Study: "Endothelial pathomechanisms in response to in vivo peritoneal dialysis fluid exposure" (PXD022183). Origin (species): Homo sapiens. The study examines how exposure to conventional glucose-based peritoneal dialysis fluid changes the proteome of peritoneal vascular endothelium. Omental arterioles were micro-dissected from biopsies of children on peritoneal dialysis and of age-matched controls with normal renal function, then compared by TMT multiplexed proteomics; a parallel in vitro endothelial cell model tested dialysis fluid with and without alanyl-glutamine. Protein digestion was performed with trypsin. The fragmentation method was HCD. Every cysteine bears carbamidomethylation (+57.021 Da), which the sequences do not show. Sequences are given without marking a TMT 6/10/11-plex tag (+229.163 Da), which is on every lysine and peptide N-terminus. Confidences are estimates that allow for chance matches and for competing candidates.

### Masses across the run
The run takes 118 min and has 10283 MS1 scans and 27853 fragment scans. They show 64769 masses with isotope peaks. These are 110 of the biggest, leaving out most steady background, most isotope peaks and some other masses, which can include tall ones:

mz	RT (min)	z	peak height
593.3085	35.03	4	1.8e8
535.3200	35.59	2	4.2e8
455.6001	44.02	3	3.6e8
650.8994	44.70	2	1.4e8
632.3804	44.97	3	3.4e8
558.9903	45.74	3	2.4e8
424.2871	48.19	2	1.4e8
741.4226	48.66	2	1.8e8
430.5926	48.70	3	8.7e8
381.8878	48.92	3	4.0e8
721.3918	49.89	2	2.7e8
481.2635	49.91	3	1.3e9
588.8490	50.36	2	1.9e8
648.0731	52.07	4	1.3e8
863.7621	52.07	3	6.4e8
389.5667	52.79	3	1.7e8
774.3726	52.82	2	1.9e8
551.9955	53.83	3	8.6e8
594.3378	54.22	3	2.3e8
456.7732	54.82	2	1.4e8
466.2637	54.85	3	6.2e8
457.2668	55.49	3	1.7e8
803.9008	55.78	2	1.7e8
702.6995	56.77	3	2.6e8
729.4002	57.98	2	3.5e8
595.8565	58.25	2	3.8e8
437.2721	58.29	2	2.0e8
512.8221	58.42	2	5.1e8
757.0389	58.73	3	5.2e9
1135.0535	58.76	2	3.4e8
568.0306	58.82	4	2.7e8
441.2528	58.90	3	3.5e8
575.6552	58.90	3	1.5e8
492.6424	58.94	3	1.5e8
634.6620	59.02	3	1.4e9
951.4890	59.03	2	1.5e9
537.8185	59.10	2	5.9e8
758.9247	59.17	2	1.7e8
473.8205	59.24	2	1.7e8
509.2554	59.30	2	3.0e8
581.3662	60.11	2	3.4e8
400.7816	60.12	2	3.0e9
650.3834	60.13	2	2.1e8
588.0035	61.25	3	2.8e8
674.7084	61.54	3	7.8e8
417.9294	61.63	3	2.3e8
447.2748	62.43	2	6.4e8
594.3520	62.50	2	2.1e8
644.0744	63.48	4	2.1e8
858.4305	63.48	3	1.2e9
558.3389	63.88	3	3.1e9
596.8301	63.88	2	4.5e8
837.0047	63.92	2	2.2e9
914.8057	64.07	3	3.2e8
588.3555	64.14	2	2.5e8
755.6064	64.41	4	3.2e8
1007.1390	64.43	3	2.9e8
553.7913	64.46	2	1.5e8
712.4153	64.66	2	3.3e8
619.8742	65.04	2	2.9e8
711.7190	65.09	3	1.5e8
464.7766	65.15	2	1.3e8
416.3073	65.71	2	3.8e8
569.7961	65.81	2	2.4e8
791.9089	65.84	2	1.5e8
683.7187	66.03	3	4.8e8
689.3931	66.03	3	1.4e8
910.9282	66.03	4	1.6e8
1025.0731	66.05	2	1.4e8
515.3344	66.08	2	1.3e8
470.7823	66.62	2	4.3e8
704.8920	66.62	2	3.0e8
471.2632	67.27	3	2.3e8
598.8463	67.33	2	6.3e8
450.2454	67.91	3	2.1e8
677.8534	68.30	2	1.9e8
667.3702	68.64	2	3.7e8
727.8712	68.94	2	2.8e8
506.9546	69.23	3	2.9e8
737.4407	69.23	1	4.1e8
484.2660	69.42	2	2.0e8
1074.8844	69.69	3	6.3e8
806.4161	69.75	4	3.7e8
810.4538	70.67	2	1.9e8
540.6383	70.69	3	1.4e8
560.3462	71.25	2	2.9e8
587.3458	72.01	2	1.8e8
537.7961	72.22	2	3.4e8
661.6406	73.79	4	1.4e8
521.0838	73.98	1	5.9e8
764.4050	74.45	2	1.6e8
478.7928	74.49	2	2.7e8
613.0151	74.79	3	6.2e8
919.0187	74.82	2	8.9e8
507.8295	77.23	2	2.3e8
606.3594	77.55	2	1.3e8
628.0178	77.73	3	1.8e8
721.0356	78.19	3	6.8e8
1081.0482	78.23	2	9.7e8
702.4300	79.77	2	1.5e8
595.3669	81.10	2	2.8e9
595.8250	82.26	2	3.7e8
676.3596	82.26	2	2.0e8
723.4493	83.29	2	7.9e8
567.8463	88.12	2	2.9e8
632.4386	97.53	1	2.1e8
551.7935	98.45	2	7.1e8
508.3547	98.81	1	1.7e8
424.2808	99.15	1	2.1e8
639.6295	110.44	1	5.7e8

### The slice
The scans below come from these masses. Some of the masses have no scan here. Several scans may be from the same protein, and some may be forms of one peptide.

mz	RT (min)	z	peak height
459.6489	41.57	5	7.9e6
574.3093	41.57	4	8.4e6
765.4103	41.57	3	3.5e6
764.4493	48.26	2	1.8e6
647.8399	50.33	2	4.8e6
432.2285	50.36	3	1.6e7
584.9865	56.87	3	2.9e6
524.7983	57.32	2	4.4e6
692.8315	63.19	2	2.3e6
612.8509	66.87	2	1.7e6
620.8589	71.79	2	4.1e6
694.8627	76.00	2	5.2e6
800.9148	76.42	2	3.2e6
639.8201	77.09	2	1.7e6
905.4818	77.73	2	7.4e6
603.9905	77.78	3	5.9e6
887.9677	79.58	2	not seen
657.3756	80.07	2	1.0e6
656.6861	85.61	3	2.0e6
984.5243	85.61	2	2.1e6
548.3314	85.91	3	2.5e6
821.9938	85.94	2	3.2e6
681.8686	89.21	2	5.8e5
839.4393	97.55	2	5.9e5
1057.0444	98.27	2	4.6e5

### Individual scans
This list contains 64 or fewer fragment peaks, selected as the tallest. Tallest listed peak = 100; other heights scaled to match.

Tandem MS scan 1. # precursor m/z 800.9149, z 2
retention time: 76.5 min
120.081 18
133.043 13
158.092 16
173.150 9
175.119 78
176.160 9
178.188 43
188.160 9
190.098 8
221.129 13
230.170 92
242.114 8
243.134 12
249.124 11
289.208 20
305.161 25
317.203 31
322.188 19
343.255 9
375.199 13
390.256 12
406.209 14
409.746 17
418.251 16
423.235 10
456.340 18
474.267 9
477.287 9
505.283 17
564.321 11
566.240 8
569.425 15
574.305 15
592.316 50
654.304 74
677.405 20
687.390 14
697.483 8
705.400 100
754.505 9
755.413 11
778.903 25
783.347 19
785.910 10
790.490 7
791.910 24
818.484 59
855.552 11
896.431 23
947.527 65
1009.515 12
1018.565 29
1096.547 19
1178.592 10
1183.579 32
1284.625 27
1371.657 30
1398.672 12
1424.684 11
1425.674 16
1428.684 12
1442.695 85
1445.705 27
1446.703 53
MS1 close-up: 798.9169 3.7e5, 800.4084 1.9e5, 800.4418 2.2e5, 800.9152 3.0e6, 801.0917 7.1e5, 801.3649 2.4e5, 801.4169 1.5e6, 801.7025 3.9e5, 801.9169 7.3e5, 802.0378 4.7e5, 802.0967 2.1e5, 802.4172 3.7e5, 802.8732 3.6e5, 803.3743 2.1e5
Best candidate: TSSSRSSSRSSSR
Estimated probability: 0.90
Source protein: CLK4-associating serine/arginine rich protein (CLASRP, Q8N2M8)
Fragment matches: 230.170 [tag ion]; 175.119 [y1]; 592.316 [b4]; 1183.579 [y11]; 791.910 [p-H2O++]; 1096.547 [y10]; 505.283 [b3]; 158.092 [y1-NH3]; 418.251 [b2]; 574.305 [b4-H2O]; 1009.515 [b8]; 390.256 [a2]; 564.321 [a4]; 477.287 [a3]

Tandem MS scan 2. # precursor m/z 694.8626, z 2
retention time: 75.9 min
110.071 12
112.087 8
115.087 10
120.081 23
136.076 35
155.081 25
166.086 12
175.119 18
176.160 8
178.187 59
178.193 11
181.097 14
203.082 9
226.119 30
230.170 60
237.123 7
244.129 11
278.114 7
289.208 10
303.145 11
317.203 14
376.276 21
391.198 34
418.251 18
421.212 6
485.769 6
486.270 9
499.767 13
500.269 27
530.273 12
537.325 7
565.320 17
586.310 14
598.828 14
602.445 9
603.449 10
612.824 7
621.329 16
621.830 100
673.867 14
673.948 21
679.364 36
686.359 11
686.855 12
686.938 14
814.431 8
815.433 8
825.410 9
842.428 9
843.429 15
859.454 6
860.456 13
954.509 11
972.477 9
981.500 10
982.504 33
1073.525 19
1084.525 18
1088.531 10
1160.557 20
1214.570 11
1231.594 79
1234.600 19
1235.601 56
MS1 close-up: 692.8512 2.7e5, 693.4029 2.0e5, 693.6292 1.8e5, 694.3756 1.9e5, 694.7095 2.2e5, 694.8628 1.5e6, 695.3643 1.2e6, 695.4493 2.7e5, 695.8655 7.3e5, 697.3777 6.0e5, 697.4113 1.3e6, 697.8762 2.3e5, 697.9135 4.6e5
Best candidate: STFNYRPGAF
Estimated probability: 0.99
Source protein: Vinexin (SORBS3, O60504)
Fragment matches: 230.170 [tag ion]; 679.364 [b4]; 136.076 [immonium Y]; 391.198 [y4]; 226.119 [int PGA]; 120.081 [immonium F]; 418.251 [b2]; 565.320 [b3]; 317.203 [b1]; 499.767 [b6++]; 166.086 [y1]; 530.273 [y5-NH3]; 289.208 [a1]; 981.500 [b6-NH3]; 842.428 [b5]; 112.087 [immonium R-NH3]; 814.431 [a5]; 537.325 [a3]; 237.123 [y2]

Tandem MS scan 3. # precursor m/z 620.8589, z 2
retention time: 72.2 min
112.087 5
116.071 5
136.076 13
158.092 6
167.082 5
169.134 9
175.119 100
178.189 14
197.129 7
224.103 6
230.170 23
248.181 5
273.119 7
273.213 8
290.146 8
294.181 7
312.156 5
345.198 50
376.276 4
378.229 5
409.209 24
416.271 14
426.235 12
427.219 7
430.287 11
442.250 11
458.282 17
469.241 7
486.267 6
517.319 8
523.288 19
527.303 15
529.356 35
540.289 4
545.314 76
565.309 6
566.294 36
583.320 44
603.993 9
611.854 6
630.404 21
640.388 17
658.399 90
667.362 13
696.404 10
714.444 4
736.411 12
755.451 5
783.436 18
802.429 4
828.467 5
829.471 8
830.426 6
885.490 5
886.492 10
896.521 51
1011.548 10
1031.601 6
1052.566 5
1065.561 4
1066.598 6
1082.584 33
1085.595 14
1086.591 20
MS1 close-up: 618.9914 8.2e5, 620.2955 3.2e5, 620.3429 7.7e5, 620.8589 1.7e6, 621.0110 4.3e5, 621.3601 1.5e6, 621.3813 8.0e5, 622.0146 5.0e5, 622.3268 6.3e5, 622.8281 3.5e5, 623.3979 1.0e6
Best candidate: DLSLPPVDR
Estimated probability: 0.99
Source protein: Puromycin-sensitive aminopeptidase (NPEPPS, P55786)
Fragment matches: 175.119 [y1]; 658.399 [b4]; 545.314 [b3]; 896.521 [y8]; 345.198 [b1]; 583.320 [y5]; 566.294 [y5-NH3]; 409.209 [int PPVD]; 230.170 [tag ion]; 630.404 [a4]; 783.436 [y7]; 458.282 [b2]; 640.388 [b4-H2O]; 527.303 [b3-H2O]; 430.287 [a2]; 696.404 [y6]; 169.134 [int PV-CO]; 517.319 [a3]; 290.146 [y2]; 273.119 [y2-NH3]; 197.129 [int PV]; 294.181 [int PPV]; 469.241 [y4-NH3]; 486.267 [y4]; 158.092 [y1-NH3]; 1066.598 [b8]; 565.309 [y5-H2O]; 611.854 [p-H2O++]; 312.156 [int PVD]; 112.087 [immonium R-NH3]; 755.451 [b5]

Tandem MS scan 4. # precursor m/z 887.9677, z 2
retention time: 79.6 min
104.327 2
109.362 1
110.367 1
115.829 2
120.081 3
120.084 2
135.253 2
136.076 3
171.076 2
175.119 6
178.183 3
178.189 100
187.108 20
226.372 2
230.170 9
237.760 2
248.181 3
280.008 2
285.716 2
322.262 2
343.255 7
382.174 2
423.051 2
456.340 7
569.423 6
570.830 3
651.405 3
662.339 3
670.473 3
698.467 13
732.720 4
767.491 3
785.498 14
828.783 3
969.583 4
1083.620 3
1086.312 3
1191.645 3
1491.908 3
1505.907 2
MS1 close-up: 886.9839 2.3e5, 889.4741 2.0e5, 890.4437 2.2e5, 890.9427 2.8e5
Best candidate: LIIESPSNTSSTEPA
Estimated probability: 0.99
Source protein: Coilin (COIL, P38432)
Fragment matches: 187.108 [y2]; 785.498 [b5]; 698.467 [b4]; 230.170 [tag ion]; 456.340 [b2]; 343.255 [b1]; 569.423 [b3]; 969.583 [b7]; 670.473 [a4]; 1083.620 [b8]; 767.491 [b5-H2O]

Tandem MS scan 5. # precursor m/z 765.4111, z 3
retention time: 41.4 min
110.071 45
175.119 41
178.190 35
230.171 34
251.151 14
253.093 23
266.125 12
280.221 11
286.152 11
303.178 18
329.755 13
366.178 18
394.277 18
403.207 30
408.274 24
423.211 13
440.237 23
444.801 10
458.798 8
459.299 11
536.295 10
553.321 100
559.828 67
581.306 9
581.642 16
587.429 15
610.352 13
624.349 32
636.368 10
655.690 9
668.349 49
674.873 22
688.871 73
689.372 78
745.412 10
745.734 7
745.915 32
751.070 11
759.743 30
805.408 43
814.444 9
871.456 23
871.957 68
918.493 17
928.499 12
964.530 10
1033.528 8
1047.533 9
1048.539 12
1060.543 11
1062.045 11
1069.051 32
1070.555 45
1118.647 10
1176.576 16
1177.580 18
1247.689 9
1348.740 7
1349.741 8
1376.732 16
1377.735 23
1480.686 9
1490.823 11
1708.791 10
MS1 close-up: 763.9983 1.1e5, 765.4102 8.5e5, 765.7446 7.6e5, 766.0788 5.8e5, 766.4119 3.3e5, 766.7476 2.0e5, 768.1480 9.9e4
Best candidate: KVETSDEEIHDLHQR
Estimated probability: 0.99
Source protein: Epoxide hydrolase 1 (EPHX1, P07099)
Fragment matches: 553.321 [y4]; 689.372 [b8++ M+1]; 688.871 [b8++]; 559.828 [b6++]; 668.349 [y5]; 110.071 [immonium H]; 805.408 [y6]; 175.119 [y1]; 230.171 [tag ion]; 624.349 [b7++]; 759.743 [p-NH3+++]; 403.207 [y6++]; 408.274 [b3++]; 871.456 [b11++]; 253.093 [int HD]; 440.237 [y3]; 1377.735 [b8 M+1]; 303.178 [y2]; 366.178 [int IHD]; 1177.580 [y9 M+1]; 918.493 [y7]; 1176.576 [y9]; 1376.732 [b8]; 587.429 [b1]; 251.151 [int IH]; 423.211 [y3-NH3]; 266.125 [int HQ]; 286.152 [y2-NH3]; 536.295 [y4-NH3]; 1118.647 [b6]; 745.412 [b9++]; 1247.689 [b7]; 1047.533 [y8]; 1349.741 [a8 M+1]; 458.798 [b4++]; 1348.740 [a8]

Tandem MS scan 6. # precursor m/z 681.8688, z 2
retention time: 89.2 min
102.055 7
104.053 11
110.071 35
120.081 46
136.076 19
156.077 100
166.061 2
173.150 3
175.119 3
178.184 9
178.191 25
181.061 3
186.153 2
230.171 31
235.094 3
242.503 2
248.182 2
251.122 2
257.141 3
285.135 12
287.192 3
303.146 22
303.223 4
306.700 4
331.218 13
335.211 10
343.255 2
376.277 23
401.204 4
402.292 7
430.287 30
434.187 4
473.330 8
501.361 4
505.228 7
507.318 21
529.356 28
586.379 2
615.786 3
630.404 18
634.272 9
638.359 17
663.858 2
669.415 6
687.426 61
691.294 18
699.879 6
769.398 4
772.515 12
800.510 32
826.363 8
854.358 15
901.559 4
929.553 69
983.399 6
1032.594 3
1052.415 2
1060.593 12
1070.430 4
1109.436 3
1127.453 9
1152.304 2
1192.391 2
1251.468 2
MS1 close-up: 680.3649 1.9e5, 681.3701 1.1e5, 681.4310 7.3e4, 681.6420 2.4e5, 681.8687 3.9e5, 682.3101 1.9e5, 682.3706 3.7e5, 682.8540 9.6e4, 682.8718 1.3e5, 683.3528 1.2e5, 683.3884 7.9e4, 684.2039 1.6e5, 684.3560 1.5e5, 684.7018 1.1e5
Best candidate: TVVTGIEMFH
Estimated probability: 0.99
Source protein: Elongation factor Tu, mitochondrial (TUFM, P49411)
Fragment matches: 156.077 [y1]; 929.553 [b7]; 687.426 [b5]; 120.081 [immonium F]; 110.071 [immonium H]; 800.510 [b6]; 230.171 [tag ion]; 430.287 [b2]; 529.356 [b3]; 303.146 [y2]; 630.404 [b4]; 331.218 [b1]; 772.515 [a6]; 285.135 [y2-H2O]; 1060.593 [b8]; 104.053 [immonium M]; 102.055 [immonium E]; 402.292 [a2]; 669.415 [b5-H2O]; 901.559 [a7]; 303.223 [a1]; 434.187 [y3]; 501.361 [a3]; 401.204 [int TGIE]; 1032.594 [a8]

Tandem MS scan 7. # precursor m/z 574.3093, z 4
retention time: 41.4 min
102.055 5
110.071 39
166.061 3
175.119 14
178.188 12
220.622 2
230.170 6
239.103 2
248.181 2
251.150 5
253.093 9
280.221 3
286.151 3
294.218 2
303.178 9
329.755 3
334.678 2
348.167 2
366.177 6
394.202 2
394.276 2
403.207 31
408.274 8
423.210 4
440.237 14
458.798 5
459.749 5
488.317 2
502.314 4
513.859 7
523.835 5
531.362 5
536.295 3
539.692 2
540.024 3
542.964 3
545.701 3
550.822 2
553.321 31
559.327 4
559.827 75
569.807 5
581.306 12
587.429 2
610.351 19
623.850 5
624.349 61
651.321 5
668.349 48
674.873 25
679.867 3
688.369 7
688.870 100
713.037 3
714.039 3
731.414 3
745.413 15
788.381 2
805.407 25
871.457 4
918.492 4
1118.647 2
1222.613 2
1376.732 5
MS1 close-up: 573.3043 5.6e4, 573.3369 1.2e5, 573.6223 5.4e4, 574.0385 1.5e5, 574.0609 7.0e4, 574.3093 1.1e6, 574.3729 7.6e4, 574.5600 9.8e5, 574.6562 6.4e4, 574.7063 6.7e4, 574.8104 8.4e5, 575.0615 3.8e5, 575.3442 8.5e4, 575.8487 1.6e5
Same neutral mass as scan 5, in a different charge state and at about the same time. The peaks in common include scan 5's y1, y2, y3, y4, y5, y6, y6++ and y7.
Best candidate: KVETSDEEIHDLHQR
Estimated probability: 0.99
Source protein: Epoxide hydrolase 1 (EPHX1, P07099)
Fragment matches: 688.870 [b8++]; 559.827 [b6++]; 624.349 [b7++]; 668.349 [y5]; 110.071 [immonium H]; 553.321 [y4]; 403.207 [y6++]; 805.407 [y6]; 745.413 [b9++]; 440.237 [y3]; 175.119 [y1]; 581.306 [b11+++]; 253.093 [int HD]; 303.178 [y2]; 408.274 [b3++]; 366.177 [int IHD]; 230.170 [tag ion]; 102.055 [immonium E]; 459.749 [y7++]; 458.798 [b4++]; 251.150 [int IH]; 1376.732 [b8]; 569.807 [p-H2O++++]; 651.321 [y5-NH3]; 502.314 [b5++]; 871.457 [b11++]; 918.492 [y7]; 423.210 [y3-NH3]; 536.295 [y4-NH3]; 286.151 [y2-NH3]; 679.867 [b8-H2O++]; 542.964 [b10+++]; 1118.647 [b6]; 788.381 [y6-NH3]; 220.622 [y3++]; 294.218 [b1++]; 394.202 [y6-H2O++]; 334.678 [y5++]; 587.429 [b1]; 550.822 [b6-H2O++]

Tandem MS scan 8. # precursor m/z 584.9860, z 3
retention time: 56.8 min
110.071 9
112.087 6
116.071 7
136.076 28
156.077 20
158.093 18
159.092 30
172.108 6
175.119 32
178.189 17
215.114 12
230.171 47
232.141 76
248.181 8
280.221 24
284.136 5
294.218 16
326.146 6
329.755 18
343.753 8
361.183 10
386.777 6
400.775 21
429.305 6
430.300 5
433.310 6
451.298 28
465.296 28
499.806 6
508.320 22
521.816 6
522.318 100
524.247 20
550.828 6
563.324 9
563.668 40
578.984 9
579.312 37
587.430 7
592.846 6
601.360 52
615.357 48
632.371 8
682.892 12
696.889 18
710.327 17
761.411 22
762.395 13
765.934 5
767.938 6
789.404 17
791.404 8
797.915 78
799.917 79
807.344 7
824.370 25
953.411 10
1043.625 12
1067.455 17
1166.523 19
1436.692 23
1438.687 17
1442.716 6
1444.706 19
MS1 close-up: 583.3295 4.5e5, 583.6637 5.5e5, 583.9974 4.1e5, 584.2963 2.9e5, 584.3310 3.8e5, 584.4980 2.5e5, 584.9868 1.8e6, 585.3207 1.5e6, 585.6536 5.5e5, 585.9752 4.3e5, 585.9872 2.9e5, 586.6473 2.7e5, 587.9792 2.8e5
Best candidate: KVNENWYEGR
Estimated probability: 0.99
Source protein: Vinexin (SORBS3, O60504)
Fragment matches: 522.318 [b5++]; 232.141 [y2]; 615.357 [b6++]; 230.171 [tag ion]; 579.312 [p-NH3+++]; 175.119 [y1]; 159.092 [immonium W]; 465.296 [b4++]; 136.076 [immonium Y]; 824.370 [y6]; 761.411 [b8++]; 400.775 [b3++]; 524.247 [y4]; 1166.523 [y9]; 158.093 [y1-NH3]; 696.889 [b7++]; 710.327 [y5]; 1067.455 [y8]; 294.218 [b1++]; 215.114 [y2-NH3]; 1043.625 [b5]; 953.411 [y7]; 361.183 [y3]; 578.984 [p-H2O+++]; 343.753 [b2++]; 587.430 [b1]; 807.344 [y6-NH3]; 112.087 [immonium R-NH3]

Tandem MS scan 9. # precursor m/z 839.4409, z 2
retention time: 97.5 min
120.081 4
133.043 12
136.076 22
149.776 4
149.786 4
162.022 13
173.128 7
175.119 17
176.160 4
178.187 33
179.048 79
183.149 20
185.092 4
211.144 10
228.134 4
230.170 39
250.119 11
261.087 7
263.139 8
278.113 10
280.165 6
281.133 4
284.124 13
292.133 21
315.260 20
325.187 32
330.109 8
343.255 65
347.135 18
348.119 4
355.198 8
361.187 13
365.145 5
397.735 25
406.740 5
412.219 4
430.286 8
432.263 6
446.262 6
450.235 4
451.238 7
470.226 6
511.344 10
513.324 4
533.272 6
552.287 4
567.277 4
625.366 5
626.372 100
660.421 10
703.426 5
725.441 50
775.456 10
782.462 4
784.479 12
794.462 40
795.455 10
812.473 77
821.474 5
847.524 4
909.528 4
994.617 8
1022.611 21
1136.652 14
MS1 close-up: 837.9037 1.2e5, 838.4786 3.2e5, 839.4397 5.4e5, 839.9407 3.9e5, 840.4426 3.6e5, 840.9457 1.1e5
Best candidate: LPADVSPINYSLC
Estimated probability: 0.99
Source protein: Puromycin-sensitive aminopeptidase (NPEPPS, P55786)
Fragment matches: 626.372 [b4]; 179.048 [y1]; 812.473 [b6]; 343.255 [b1]; 725.441 [b5]; 794.462 [b6-H2O]; 230.170 [tag ion]; 325.187 [int PIN]; 136.076 [immonium Y]; 1022.611 [b8]; 292.133 [y2]; 183.149 [int PI-CO]; 315.260 [a1]; 347.135 [int NYS-H2O]; 1136.652 [b9]; 284.124 [int PAD]; 133.043 [immonium C(cam)]; 784.479 [a6]; 250.119 [int NY-CO]; 511.344 [b3]; 211.144 [int PI]; 278.113 [int NY]; 994.617 [a8]; 470.226 [int PADVS]; 365.145 [int NYS]; 412.219 [int SPIN]; 909.528 [b7]; 185.092 [int SP]; 567.277 [int PADVSP]; 228.134 [int IN]

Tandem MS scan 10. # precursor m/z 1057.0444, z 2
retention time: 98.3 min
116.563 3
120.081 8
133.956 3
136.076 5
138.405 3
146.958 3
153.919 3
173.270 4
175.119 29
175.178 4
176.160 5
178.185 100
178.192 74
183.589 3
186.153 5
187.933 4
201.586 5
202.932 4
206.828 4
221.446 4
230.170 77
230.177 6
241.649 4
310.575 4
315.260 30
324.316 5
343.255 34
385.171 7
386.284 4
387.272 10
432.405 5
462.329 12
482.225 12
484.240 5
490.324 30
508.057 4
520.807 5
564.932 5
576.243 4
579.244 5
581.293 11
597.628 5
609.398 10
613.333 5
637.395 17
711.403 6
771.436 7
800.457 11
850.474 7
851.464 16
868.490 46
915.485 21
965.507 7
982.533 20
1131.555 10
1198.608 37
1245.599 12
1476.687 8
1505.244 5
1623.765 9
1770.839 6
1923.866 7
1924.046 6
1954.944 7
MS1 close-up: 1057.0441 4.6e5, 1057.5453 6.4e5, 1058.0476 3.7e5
Best candidate: IFFYDSENPPASEVLR
Estimated probability: 0.99
Source protein: Serum paraoxonase/arylesterase 1 (PON1, P27169)
Fragment matches: 230.170 [tag ion]; 868.490 [y8]; 1198.608 [y11]; 343.255 [b1]; 315.260 [a1]; 490.324 [b2]; 175.119 [y1]; 915.485 [b5]; 982.533 [y9]; 637.395 [b3]; 851.464 [y8-NH3]; 1245.599 [b8]; 462.329 [a2]; 482.225 [int PPASE]; 581.293 [int PPASEV]; 800.457 [b4]; 1131.555 [b7]; 609.398 [a3]; 387.272 [y3]; 1623.765 [y14]; 1476.687 [y13]; 120.081 [immonium F]; 385.171 [int PASE]; 965.507 [y9-NH3]; 850.474 [y8-H2O]; 771.436 [y7]; 1770.839 [y15]; 484.240 [int PASEV]; 136.076 [immonium Y]

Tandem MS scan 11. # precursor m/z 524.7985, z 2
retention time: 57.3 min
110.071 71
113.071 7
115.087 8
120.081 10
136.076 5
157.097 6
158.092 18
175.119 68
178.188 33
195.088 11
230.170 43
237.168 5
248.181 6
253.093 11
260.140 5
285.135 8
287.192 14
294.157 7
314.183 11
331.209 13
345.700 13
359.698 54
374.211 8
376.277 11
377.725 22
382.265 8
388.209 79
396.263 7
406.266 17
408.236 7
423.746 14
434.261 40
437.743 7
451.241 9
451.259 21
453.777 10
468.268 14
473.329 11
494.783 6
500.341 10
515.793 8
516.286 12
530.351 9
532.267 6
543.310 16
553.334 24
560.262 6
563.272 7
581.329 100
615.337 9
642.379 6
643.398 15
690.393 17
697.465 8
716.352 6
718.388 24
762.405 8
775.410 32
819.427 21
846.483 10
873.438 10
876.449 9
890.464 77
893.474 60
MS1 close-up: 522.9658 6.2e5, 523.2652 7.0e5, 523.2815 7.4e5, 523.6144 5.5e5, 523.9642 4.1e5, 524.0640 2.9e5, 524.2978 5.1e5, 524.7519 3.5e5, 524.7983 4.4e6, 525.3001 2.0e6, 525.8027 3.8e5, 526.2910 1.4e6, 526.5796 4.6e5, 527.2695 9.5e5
Best candidate: GFFHGVR
Estimated probability: 0.99
Source protein: Tricarboxylate transport protein, mitochondrial (SLC25A1, P53007)
Fragment matches: 581.329 [b3]; 388.209 [b5++]; 110.071 [immonium H]; 175.119 [y1]; 359.698 [b4++]; 230.170 [tag ion]; 434.261 [b2]; 775.410 [b5]; 553.334 [a3]; 718.388 [b4]; 158.092 [y1-NH3]; 690.393 [a4]; 406.266 [a2]; 468.268 [y4]; 287.192 [b1]; 331.209 [y3]; 516.286 [p-NH3++]; 195.088 [int HG]; 314.183 [y3-NH3]; 120.081 [immonium F]; 615.337 [y5]; 451.241 [y4-NH3]; 285.135 [int FH]; 515.793 [p-H2O++]; 762.405 [y6]; 437.743 [b6++]; 294.157 [int HGV]; 157.097 [int GV]

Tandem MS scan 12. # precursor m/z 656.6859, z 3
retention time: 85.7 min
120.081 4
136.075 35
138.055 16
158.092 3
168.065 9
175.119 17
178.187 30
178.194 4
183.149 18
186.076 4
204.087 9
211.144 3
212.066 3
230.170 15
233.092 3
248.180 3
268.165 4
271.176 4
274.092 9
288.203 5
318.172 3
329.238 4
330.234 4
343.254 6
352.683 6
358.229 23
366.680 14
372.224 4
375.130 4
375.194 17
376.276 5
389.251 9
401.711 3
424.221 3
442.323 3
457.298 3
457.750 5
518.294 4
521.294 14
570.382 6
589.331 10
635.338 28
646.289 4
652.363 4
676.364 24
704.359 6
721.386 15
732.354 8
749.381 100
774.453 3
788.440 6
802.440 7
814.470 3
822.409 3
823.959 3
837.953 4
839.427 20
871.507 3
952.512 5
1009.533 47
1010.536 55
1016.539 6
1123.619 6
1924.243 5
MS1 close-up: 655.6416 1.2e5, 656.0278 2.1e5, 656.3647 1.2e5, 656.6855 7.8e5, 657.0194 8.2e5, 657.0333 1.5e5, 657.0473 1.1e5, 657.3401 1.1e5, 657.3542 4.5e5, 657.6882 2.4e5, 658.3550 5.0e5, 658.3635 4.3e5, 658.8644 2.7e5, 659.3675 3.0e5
Best candidate: QYNNPIGLYSAETLR
Estimated probability: 0.99
Source protein: LIM domain-binding protein 3 (LDB3, O75112)
Fragment matches: 749.381 [b4]; 1010.536 [y9 M+1]; 1009.533 [y9]; 136.075 [immonium Y]; 635.338 [b3]; 676.364 [y6]; 358.229 [b1]; 839.427 [y7]; 183.149 [int PI-CO]; 175.119 [y1]; 230.170 [tag ion]; 721.386 [a4]; 521.294 [b2]; 589.331 [y5]; 389.251 [y3]; 732.354 [b4-NH3]; 1016.539 [b7]; 288.203 [y2]; 952.512 [y8]; 268.165 [int PIG]; 330.234 [a1]; 372.224 [y3-NH3]; 518.294 [y4]; 271.176 [y2-NH3]; 158.092 [y1-NH3]; 211.144 [int PI]

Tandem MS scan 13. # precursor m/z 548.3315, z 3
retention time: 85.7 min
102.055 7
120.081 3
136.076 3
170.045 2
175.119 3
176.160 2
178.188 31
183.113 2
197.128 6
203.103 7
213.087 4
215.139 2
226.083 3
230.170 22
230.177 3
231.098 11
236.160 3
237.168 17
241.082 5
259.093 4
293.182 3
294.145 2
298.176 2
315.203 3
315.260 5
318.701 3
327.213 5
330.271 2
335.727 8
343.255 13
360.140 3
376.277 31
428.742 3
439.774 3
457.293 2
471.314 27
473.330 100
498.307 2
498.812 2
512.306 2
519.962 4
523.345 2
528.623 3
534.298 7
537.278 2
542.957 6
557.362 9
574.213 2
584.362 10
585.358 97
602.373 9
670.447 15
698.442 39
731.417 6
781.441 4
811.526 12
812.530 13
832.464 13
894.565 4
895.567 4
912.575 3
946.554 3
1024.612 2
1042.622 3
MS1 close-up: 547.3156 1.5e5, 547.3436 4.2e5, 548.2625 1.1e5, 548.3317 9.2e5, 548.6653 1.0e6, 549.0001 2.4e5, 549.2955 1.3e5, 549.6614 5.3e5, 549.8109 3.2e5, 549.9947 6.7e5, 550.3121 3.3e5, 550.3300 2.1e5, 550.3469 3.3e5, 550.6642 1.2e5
Best candidate: IQNILTEEPK
Estimated probability: 0.99
Source protein: Serum paraoxonase/arylesterase 1 (PON1, P27169)
Fragment matches: 473.330 [y2]; 585.358 [b3]; 698.442 [b4]; 376.277 [y1]; 471.314 [b2]; 230.170 [tag ion]; 237.168 [y2++]; 670.447 [a4]; 832.464 [y5]; 343.255 [b1]; 811.526 [b5]; 231.098 [int TE]; 584.362 [y3-H2O]; 557.362 [a3]; 602.373 [y3]; 203.103 [int TE-CO]; 102.055 [immonium E]; 197.128 [int LT-H2O]; 731.417 [y4]; 315.260 [a1]; 241.082 [int EE-H2O]; 895.567 [b6-H2O M+1]; 213.087 [int TE-H2O]; 894.565 [b6-H2O]; 259.093 [int EE]; 912.575 [b6]; 360.140 [int TEE]; 215.139 [int LT]

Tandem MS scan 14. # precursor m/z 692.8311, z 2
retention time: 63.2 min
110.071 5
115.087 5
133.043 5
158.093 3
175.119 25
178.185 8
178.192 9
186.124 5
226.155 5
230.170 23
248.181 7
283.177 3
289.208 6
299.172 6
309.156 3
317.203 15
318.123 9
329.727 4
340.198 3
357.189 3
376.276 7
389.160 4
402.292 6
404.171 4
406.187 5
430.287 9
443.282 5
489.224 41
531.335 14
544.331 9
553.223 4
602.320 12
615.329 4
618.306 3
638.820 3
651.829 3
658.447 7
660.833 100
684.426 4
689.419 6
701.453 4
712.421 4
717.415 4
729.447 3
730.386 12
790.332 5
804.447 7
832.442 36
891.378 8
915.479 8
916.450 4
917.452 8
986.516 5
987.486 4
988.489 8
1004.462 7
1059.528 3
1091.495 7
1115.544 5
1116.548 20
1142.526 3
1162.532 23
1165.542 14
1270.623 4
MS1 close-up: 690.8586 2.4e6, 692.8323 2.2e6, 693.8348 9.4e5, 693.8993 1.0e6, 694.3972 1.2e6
Best candidate: SLTWDM(+15.99)ACR
Estimated probability: 0.99
Source protein: Elongation factor Tu, mitochondrial (TUFM, P49411)
Fragment matches: 660.833 [p-CH4SO++]; 489.224 [y4-CH4SO]; 832.442 [b5]; 175.119 [y1]; 230.170 [tag ion]; 317.203 [b1]; 531.335 [b3]; 318.123 [y2-NH3]; 430.287 [b2]; 915.479 [b6-CH4SO]; 891.378 [y7-CH4SO]; 804.447 [a5]; 1004.462 [y8-CH4SO]; 689.419 [a4]; 289.208 [a1]; 402.292 [a2]; 406.187 [y3]; 986.516 [b7-CH4SO]; 790.332 [y6-CH4SO]; 133.043 [immonium C(cam)]; 389.160 [y3-NH3]; 553.223 [y4]; 717.415 [b4]; 158.093 [y1-NH3]

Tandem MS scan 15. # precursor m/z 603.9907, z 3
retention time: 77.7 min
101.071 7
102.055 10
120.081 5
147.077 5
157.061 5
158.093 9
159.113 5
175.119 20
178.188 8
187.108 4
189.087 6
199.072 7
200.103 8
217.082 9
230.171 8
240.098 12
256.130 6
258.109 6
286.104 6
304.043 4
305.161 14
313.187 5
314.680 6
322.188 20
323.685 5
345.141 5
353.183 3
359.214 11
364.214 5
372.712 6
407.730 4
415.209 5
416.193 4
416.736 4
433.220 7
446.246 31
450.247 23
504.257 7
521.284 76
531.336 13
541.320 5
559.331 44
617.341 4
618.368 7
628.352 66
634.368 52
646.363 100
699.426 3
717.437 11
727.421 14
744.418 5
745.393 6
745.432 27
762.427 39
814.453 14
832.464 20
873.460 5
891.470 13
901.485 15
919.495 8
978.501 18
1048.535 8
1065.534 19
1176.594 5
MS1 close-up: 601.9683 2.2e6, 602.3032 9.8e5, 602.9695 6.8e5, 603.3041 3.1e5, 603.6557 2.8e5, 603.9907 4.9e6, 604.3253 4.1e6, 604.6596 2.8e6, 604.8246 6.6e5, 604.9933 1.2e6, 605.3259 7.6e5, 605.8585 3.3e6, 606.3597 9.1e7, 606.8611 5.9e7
Best candidate: ESISVSSEQLAQFR
Estimated probability: 0.99
Source protein: Carbonic anhydrase 1 (CA1, P00915)
Fragment matches: 646.363 [b4]; 521.284 [y4]; 628.352 [b4-H2O]; 634.368 [y5]; 559.331 [b3]; 762.427 [y6]; 446.246 [b2]; 745.432 [b5]; 450.247 [y3]; 175.119 [y1]; 322.188 [y2]; 832.464 [b6]; 1065.534 [y9]; 978.501 [y8]; 901.485 [b7-H2O]; 814.453 [b6-H2O]; 727.421 [b5-H2O]; 305.161 [y2-NH3]; 531.336 [a3]; 891.470 [y7]; 240.098 [int EQ-H2O]; 717.437 [a5]; 359.214 [b1]; 102.055 [immonium E]; 217.082 [int SE]; 158.093 [y1-NH3]; 1048.535 [b8]; 230.171 [tag ion]; 200.103 [int AQ]; 919.495 [b7]; 618.368 [a4]; 199.072 [int SE-H2O]; 433.220 [y3-NH3]; 101.071 [immonium Q]; 504.257 [y4-NH3]; 189.087 [int SE-CO]; 745.393 [y6-NH3]; 258.109 [int EQ]; 873.460 [y7-H2O]; 159.113 [int SV-CO]; 313.187 [int QLA]; 541.320 [b3-H2O]; 120.081 [immonium F]; 345.141 [int SEQ]; 1176.594 [b9]; 187.108 [int SV]; 617.341 [y5-NH3]

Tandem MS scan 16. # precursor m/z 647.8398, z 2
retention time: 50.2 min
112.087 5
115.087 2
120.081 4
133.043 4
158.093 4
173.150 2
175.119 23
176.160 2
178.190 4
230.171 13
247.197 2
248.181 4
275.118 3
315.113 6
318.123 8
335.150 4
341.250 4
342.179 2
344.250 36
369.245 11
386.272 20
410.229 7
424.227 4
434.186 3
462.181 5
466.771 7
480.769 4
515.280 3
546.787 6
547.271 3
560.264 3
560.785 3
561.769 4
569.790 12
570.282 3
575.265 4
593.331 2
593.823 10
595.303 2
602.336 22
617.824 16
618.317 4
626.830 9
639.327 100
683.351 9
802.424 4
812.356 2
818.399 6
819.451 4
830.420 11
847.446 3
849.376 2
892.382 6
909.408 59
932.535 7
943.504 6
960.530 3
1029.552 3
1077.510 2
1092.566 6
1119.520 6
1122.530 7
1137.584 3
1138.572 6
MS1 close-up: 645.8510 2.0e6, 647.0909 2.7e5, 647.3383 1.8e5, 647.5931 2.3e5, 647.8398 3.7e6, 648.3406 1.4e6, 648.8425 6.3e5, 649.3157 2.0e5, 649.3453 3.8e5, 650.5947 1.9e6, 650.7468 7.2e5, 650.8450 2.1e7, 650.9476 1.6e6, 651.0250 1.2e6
Best candidate: RPGCFLCR
Estimated probability: 0.99
Source protein: Peroxiredoxin-like 2A (PRXL2A, Q9BRX8)
Fragment matches: 639.327 [p-NH3++]; 909.408 [y7]; 175.119 [y1]; 386.272 [b1]; 230.171 [tag ion]; 830.420 [b5-NH3]; 683.351 [b4-NH3]; 318.123 [y2-NH3]; 932.535 [a6]; 315.113 [int PGC]; 943.504 [b6-NH3]; 892.382 [y7-NH3]; 462.181 [int PGCF]; 112.087 [immonium R-NH3]; 133.043 [immonium C(cam)]; 120.081 [immonium F]; 424.227 [b5++]; 480.769 [b6++]; 335.150 [y2]; 575.265 [int PGCFL]; 158.093 [y1-NH3]; 819.451 [a5]; 960.530 [b6]; 560.785 [b7++]; 847.446 [b5]; 812.356 [y6]; 342.179 [b4-NH3++]; 595.303 [y4]

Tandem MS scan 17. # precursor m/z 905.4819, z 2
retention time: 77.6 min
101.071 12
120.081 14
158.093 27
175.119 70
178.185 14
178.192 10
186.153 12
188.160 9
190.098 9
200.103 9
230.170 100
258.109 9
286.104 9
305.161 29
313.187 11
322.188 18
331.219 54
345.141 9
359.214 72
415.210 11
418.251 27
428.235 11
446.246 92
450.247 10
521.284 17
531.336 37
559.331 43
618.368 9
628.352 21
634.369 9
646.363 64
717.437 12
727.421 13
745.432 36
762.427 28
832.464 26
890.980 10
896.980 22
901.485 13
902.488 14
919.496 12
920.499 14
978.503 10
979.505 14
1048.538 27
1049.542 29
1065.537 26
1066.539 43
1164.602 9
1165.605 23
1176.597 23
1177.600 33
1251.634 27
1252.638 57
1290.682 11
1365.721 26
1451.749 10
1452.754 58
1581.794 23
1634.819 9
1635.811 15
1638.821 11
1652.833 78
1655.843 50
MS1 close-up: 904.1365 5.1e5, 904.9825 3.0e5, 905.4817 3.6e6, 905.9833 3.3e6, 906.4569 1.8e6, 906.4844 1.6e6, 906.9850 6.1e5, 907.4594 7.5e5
The same neutral mass as scan 15, in a different charge state and at about the same time. Recurring here: that scan's y1, y2, y3, y4, y5, y6, y8 and y9.
Best candidate: ESISVSSEQLAQFR
Estimated probability: 0.99
Source protein: Carbonic anhydrase 1 (CA1, P00915)
Fragment matches: 230.170 [tag ion]; 446.246 [b2]; 359.214 [b1]; 175.119 [y1]; 646.363 [b4]; 331.219 [a1]; 559.331 [b3]; 531.336 [a3]; 745.432 [b5]; 1177.600 [b9 M+1]; 1049.542 [b8 M+1]; 305.161 [y2-NH3]; 762.427 [y6]; 1251.634 [y11]; 158.093 [y1-NH3]; 418.251 [a2]; 1048.538 [b8]; 832.464 [b6]; 1065.537 [y9]; 1176.597 [b9]; 628.352 [b4-H2O]; 322.188 [y2]; 521.284 [y4]; 902.488 [b7-H2O M+1]; 120.081 [immonium F]; 920.499 [b7 M+1]; 901.485 [b7-H2O]; 727.421 [b5-H2O]; 919.496 [b7]; 101.071 [immonium Q]; 717.437 [a5]; 313.187 [int QLA]; 428.235 [b2-H2O]; 1451.749 [y13]; 978.503 [y8]; 450.247 [y3]; 345.141 [int SEQ]; 1164.602 [y10]; 258.109 [int EQ]; 634.369 [y5]; 618.368 [a4]; 200.103 [int AQ]

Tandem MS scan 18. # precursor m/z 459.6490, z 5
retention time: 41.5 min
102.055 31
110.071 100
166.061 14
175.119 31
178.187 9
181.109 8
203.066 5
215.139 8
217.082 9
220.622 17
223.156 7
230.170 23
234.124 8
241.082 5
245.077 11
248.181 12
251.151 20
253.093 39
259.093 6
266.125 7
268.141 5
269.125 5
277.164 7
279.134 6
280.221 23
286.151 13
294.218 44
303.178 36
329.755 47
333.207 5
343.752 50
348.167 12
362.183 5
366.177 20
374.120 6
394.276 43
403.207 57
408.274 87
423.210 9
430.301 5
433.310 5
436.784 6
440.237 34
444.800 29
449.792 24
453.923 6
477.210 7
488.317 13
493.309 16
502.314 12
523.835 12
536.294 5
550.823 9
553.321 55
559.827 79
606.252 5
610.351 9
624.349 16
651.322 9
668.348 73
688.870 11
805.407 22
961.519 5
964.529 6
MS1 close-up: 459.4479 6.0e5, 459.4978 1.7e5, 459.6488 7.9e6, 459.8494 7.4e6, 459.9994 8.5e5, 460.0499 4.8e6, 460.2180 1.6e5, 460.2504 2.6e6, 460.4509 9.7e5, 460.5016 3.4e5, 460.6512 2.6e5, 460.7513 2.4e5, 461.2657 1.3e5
The same neutral mass as scan 7, in a different charge state and at about the same time. Shared peaks include scan 7's y1, y2, y3, y3++, y4, y5, y6 and y6++.
Best candidate: KVETSDEEIHDLHQR
Estimated probability: 0.99
Source protein: Epoxide hydrolase 1 (EPHX1, P07099)
Fragment matches: 110.071 [immonium H]; 408.274 [b3++]; 559.827 [b6++]; 668.348 [y5]; 403.207 [y6++]; 553.321 [y4]; 343.752 [b2++]; 294.218 [b1++]; 253.093 [int HD]; 303.178 [y2]; 440.237 [y3]; 175.119 [y1]; 102.055 [immonium E]; 449.792 [b4-H2O++]; 230.170 [tag ion]; 805.407 [y6]; 366.177 [int IHD]; 251.151 [int IH]; 220.622 [y3++]; 493.309 [b5-H2O++]; 624.349 [b7++]; 286.151 [y2-NH3]; 502.314 [b5++]; 688.870 [b8++]; 245.077 [int DE]; 550.823 [b6-H2O++]; 651.322 [y5-NH3]; 423.210 [y3-NH3]; 217.082 [int DE-CO]; 266.125 [int HQ]; 277.164 [y4++]; 223.156 [int IH-CO]; 259.093 [int EE]; 374.120 [int DEE]; 203.066 [int SD]; 241.082 [int EE-H2O]; 536.294 [y4-NH3]

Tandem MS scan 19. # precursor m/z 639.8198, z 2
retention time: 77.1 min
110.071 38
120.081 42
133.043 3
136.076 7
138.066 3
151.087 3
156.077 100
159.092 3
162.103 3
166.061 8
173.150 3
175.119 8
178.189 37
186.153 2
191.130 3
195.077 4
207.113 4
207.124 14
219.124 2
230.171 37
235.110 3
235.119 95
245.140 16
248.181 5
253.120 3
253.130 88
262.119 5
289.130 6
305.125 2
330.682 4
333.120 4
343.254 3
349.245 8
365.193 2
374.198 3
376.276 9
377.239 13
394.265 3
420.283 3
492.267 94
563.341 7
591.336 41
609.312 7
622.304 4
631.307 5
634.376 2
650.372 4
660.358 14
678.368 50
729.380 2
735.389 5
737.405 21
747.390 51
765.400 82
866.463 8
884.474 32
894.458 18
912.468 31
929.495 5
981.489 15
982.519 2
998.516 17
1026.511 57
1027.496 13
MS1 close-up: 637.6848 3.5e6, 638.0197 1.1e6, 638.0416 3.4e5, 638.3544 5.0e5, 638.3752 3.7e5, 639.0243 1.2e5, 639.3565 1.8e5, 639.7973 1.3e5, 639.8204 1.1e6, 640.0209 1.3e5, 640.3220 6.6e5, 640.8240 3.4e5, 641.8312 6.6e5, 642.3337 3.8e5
Best candidate: FDVSSFNPH
Estimated probability: 0.99
Source protein: Serum paraoxonase/arylesterase 1 (PON1, P27169)
Fragment matches: 156.077 [y1]; 235.119 [y2-H2O]; 492.267 [b2]; 253.130 [y2]; 765.400 [b5]; 1026.511 [b7]; 747.390 [b5-H2O]; 678.368 [b4]; 120.081 [immonium F]; 591.336 [b3]; 110.071 [immonium H]; 230.171 [tag ion]; 884.474 [a6]; 912.468 [b6]; 737.405 [a5]; 894.458 [b6-H2O]; 998.516 [a7]; 660.358 [b4-H2O]; 377.239 [b1]; 349.245 [a1]; 563.341 [a3]; 262.119 [int FN]; 631.307 [p-NH3++]; 650.372 [a4]; 207.113 [int SF-CO]; 235.110 [int SF]; 138.066 [y1-H2O]

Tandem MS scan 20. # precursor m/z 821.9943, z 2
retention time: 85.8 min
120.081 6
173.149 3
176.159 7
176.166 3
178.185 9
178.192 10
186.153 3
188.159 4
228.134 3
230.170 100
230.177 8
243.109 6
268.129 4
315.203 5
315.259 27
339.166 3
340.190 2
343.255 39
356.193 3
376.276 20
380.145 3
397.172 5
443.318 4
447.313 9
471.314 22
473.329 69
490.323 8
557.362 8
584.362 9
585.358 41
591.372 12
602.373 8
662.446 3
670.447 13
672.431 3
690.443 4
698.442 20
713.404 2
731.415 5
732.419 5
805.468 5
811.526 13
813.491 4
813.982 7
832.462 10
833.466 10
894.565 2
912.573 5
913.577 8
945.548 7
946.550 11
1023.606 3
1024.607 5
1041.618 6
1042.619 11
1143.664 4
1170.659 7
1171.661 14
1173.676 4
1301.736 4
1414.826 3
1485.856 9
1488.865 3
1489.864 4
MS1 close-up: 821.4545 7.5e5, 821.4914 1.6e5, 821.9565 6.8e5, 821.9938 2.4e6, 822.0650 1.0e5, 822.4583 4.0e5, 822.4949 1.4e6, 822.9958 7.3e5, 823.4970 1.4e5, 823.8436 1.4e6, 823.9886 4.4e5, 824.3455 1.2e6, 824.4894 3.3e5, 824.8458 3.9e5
The same neutral mass as scan 13, at another charge and at about the same time. The peaks in common include that scan's b4, b5, b6, y1, y2, y3, y4 and y5.
Best candidate: IQNILTEEPK
Estimated probability: 0.99
Source protein: Serum paraoxonase/arylesterase 1 (PON1, P27169)
Fragment matches: 230.170 [tag ion]; 473.329 [y2]; 585.358 [b3]; 343.255 [b1]; 315.259 [a1]; 471.314 [b2]; 376.276 [y1]; 698.442 [b4]; 670.447 [a4]; 811.526 [b5]; 833.466 [y5 M+1]; 832.462 [y5]; 584.362 [y3-H2O]; 602.373 [y3]; 557.362 [a3]; 945.548 [y6]; 1170.659 [b8]; 1041.618 [b7]; 243.109 [int QN]; 912.573 [b6]; 731.415 [y4]; 443.318 [a2]; 356.193 [int QNI]; 1023.606 [b7-H2O]; 228.134 [int NI]; 894.565 [b6-H2O]; 713.404 [y4-H2O]

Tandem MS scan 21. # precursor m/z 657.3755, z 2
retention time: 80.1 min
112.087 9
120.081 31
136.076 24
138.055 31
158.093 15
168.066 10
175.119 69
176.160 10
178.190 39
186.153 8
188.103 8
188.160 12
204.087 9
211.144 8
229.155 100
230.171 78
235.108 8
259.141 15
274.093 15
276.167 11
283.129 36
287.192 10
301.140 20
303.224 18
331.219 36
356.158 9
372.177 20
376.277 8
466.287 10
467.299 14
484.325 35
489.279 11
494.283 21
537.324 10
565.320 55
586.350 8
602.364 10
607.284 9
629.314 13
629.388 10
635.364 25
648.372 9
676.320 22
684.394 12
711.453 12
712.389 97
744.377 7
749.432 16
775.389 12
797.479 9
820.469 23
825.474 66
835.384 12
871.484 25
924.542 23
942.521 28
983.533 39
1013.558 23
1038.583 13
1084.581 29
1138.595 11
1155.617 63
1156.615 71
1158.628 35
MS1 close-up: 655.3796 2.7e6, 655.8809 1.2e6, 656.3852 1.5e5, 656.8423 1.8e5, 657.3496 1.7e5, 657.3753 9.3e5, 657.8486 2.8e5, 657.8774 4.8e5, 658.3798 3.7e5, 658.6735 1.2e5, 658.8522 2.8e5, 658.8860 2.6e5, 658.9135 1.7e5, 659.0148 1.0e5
Best candidate: TYAFLVNTR
Estimated probability: 0.99
Source protein: Mesenteric estrogen-dependent adipogenesis protein (MEDAG, Q5VYS4)
Fragment matches: 712.389 [b4]; 230.171 [tag ion]; 175.119 [y1]; 825.474 [b5]; 565.320 [b3]; 983.533 [y8]; 331.219 [b1]; 120.081 [immonium F]; 136.076 [immonium Y]; 924.542 [b6]; 820.469 [y7]; 494.283 [b2]; 303.224 [a1]; 749.432 [y6]; 158.093 [y1-NH3]; 259.141 [y2-NH3]; 1038.583 [b7]; 684.394 [a4]; 489.279 [y4]; 276.167 [y2]; 602.364 [y5]; 537.324 [a3]; 466.287 [a2]; 648.372 [p-H2O++]; 797.479 [a5]; 112.087 [immonium R-NH3]; 235.108 [int YA]

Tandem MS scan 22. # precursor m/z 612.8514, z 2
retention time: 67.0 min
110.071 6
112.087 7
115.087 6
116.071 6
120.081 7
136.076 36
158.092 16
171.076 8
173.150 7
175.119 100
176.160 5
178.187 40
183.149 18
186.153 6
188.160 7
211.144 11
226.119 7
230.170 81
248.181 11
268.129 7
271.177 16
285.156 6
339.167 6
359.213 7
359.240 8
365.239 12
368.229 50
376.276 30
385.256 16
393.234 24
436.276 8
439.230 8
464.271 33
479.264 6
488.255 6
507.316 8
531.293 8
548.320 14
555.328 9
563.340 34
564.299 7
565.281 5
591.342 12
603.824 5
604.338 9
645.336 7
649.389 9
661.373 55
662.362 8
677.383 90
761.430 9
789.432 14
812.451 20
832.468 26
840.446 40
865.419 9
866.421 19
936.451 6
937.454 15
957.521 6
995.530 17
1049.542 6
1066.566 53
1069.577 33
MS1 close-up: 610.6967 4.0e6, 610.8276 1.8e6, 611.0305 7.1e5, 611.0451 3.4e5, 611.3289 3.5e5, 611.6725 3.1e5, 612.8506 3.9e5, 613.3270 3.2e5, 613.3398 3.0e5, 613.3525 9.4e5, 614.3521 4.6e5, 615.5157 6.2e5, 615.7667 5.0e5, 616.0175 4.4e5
Best candidate: YAVNYPLR
Estimated probability: 0.99
Source protein: Histone deacetylase 1 (HDAC1, Q13547)
Fragment matches: 175.119 [y1]; 677.383 [b4]; 230.170 [tag ion]; 368.229 [y3-NH3]; 840.446 [b5]; 136.076 [immonium Y]; 563.340 [b3]; 464.271 [b2]; 832.468 [y7]; 393.234 [b1]; 812.451 [a5]; 183.149 [int PL-CO]; 158.092 [y1-NH3]; 271.177 [y2-NH3]; 385.256 [y3]; 548.320 [y4]; 365.239 [a1]; 211.144 [int PL]; 604.338 [p-NH3++]; 761.430 [y6]; 649.389 [a4]; 531.293 [y4-NH3]; 436.276 [a2]; 662.362 [y5]; 112.087 [immonium R-NH3]; 645.336 [y5-NH3]; 285.156 [int AVN]

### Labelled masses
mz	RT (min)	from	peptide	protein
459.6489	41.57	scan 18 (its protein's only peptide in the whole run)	KVETSDEEIHDLHQR	EPHX1 (rests on one peptide)
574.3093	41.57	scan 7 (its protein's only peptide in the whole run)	KVETSDEEIHDLHQR	EPHX1 (rests on one peptide)
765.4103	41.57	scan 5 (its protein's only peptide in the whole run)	KVETSDEEIHDLHQR	EPHX1 (rests on one peptide)
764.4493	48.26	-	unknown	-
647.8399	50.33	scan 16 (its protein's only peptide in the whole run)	RPGCFLCR	PRXL2A (rests on one peptide)
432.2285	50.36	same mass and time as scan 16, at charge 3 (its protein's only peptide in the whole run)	RPGCFLCR	PRXL2A (rests on one peptide)
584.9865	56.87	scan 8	KVNENWYEGR	SORBS3
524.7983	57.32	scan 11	GFFHGVR	SLC25A1
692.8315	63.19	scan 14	SLTWDM(+15.99)ACR	TUFM
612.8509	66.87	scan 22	YAVNYPLR	HDAC1
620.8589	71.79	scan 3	DLSLPPVDR	NPEPPS
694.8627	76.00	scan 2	STFNYRPGAF	SORBS3
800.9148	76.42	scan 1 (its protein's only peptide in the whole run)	TSSSRSSSRSSSR	CLASRP (rests on one peptide)
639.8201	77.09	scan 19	FDVSSFNPH	PON1
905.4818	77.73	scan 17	ESISVSSEQLAQFR	CA1
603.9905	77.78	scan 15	ESISVSSEQLAQFR	CA1
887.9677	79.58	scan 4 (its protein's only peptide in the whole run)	LIIESPSNTSSTEPA	COIL (rests on one peptide)
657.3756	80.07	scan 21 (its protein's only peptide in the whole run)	TYAFLVNTR	MEDAG (rests on one peptide)
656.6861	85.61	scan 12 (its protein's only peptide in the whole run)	QYNNPIGLYSAETLR	LDB3 (rests on one peptide)
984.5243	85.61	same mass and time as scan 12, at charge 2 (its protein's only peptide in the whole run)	QYNNPIGLYSAETLR	LDB3 (rests on one peptide)
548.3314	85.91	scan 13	IQNILTEEPK	PON1
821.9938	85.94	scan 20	IQNILTEEPK	PON1
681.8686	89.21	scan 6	TVVTGIEMFH	TUFM
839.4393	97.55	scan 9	LPADVSPINYSLC	NPEPPS
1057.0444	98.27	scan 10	IFFYDSENPPASEVLR	PON1

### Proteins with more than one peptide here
- Scans 2 and 8: 2 peptides of Vinexin (SORBS3, O60504). These scans cover residues 207-216 and 486-495 of its 671 residues.
- Scans 3 and 9: 2 peptides of Puromycin-sensitive aminopeptidase (NPEPPS, P55786). These scans cover residues 54-66 and 607-615 of its 919 residues.
- Scans 6 and 14: 2 peptides of Elongation factor Tu, mitochondrial (TUFM, P49411). These scans cover residues 304-313 and 383-391 of its 455 residues.
- Scans 10, 13, 19 and 20: 3 peptides of Serum paraoxonase/arylesterase 1 (PON1, P27169). These scans cover residues 107-115 and 291-316 of its 355 residues.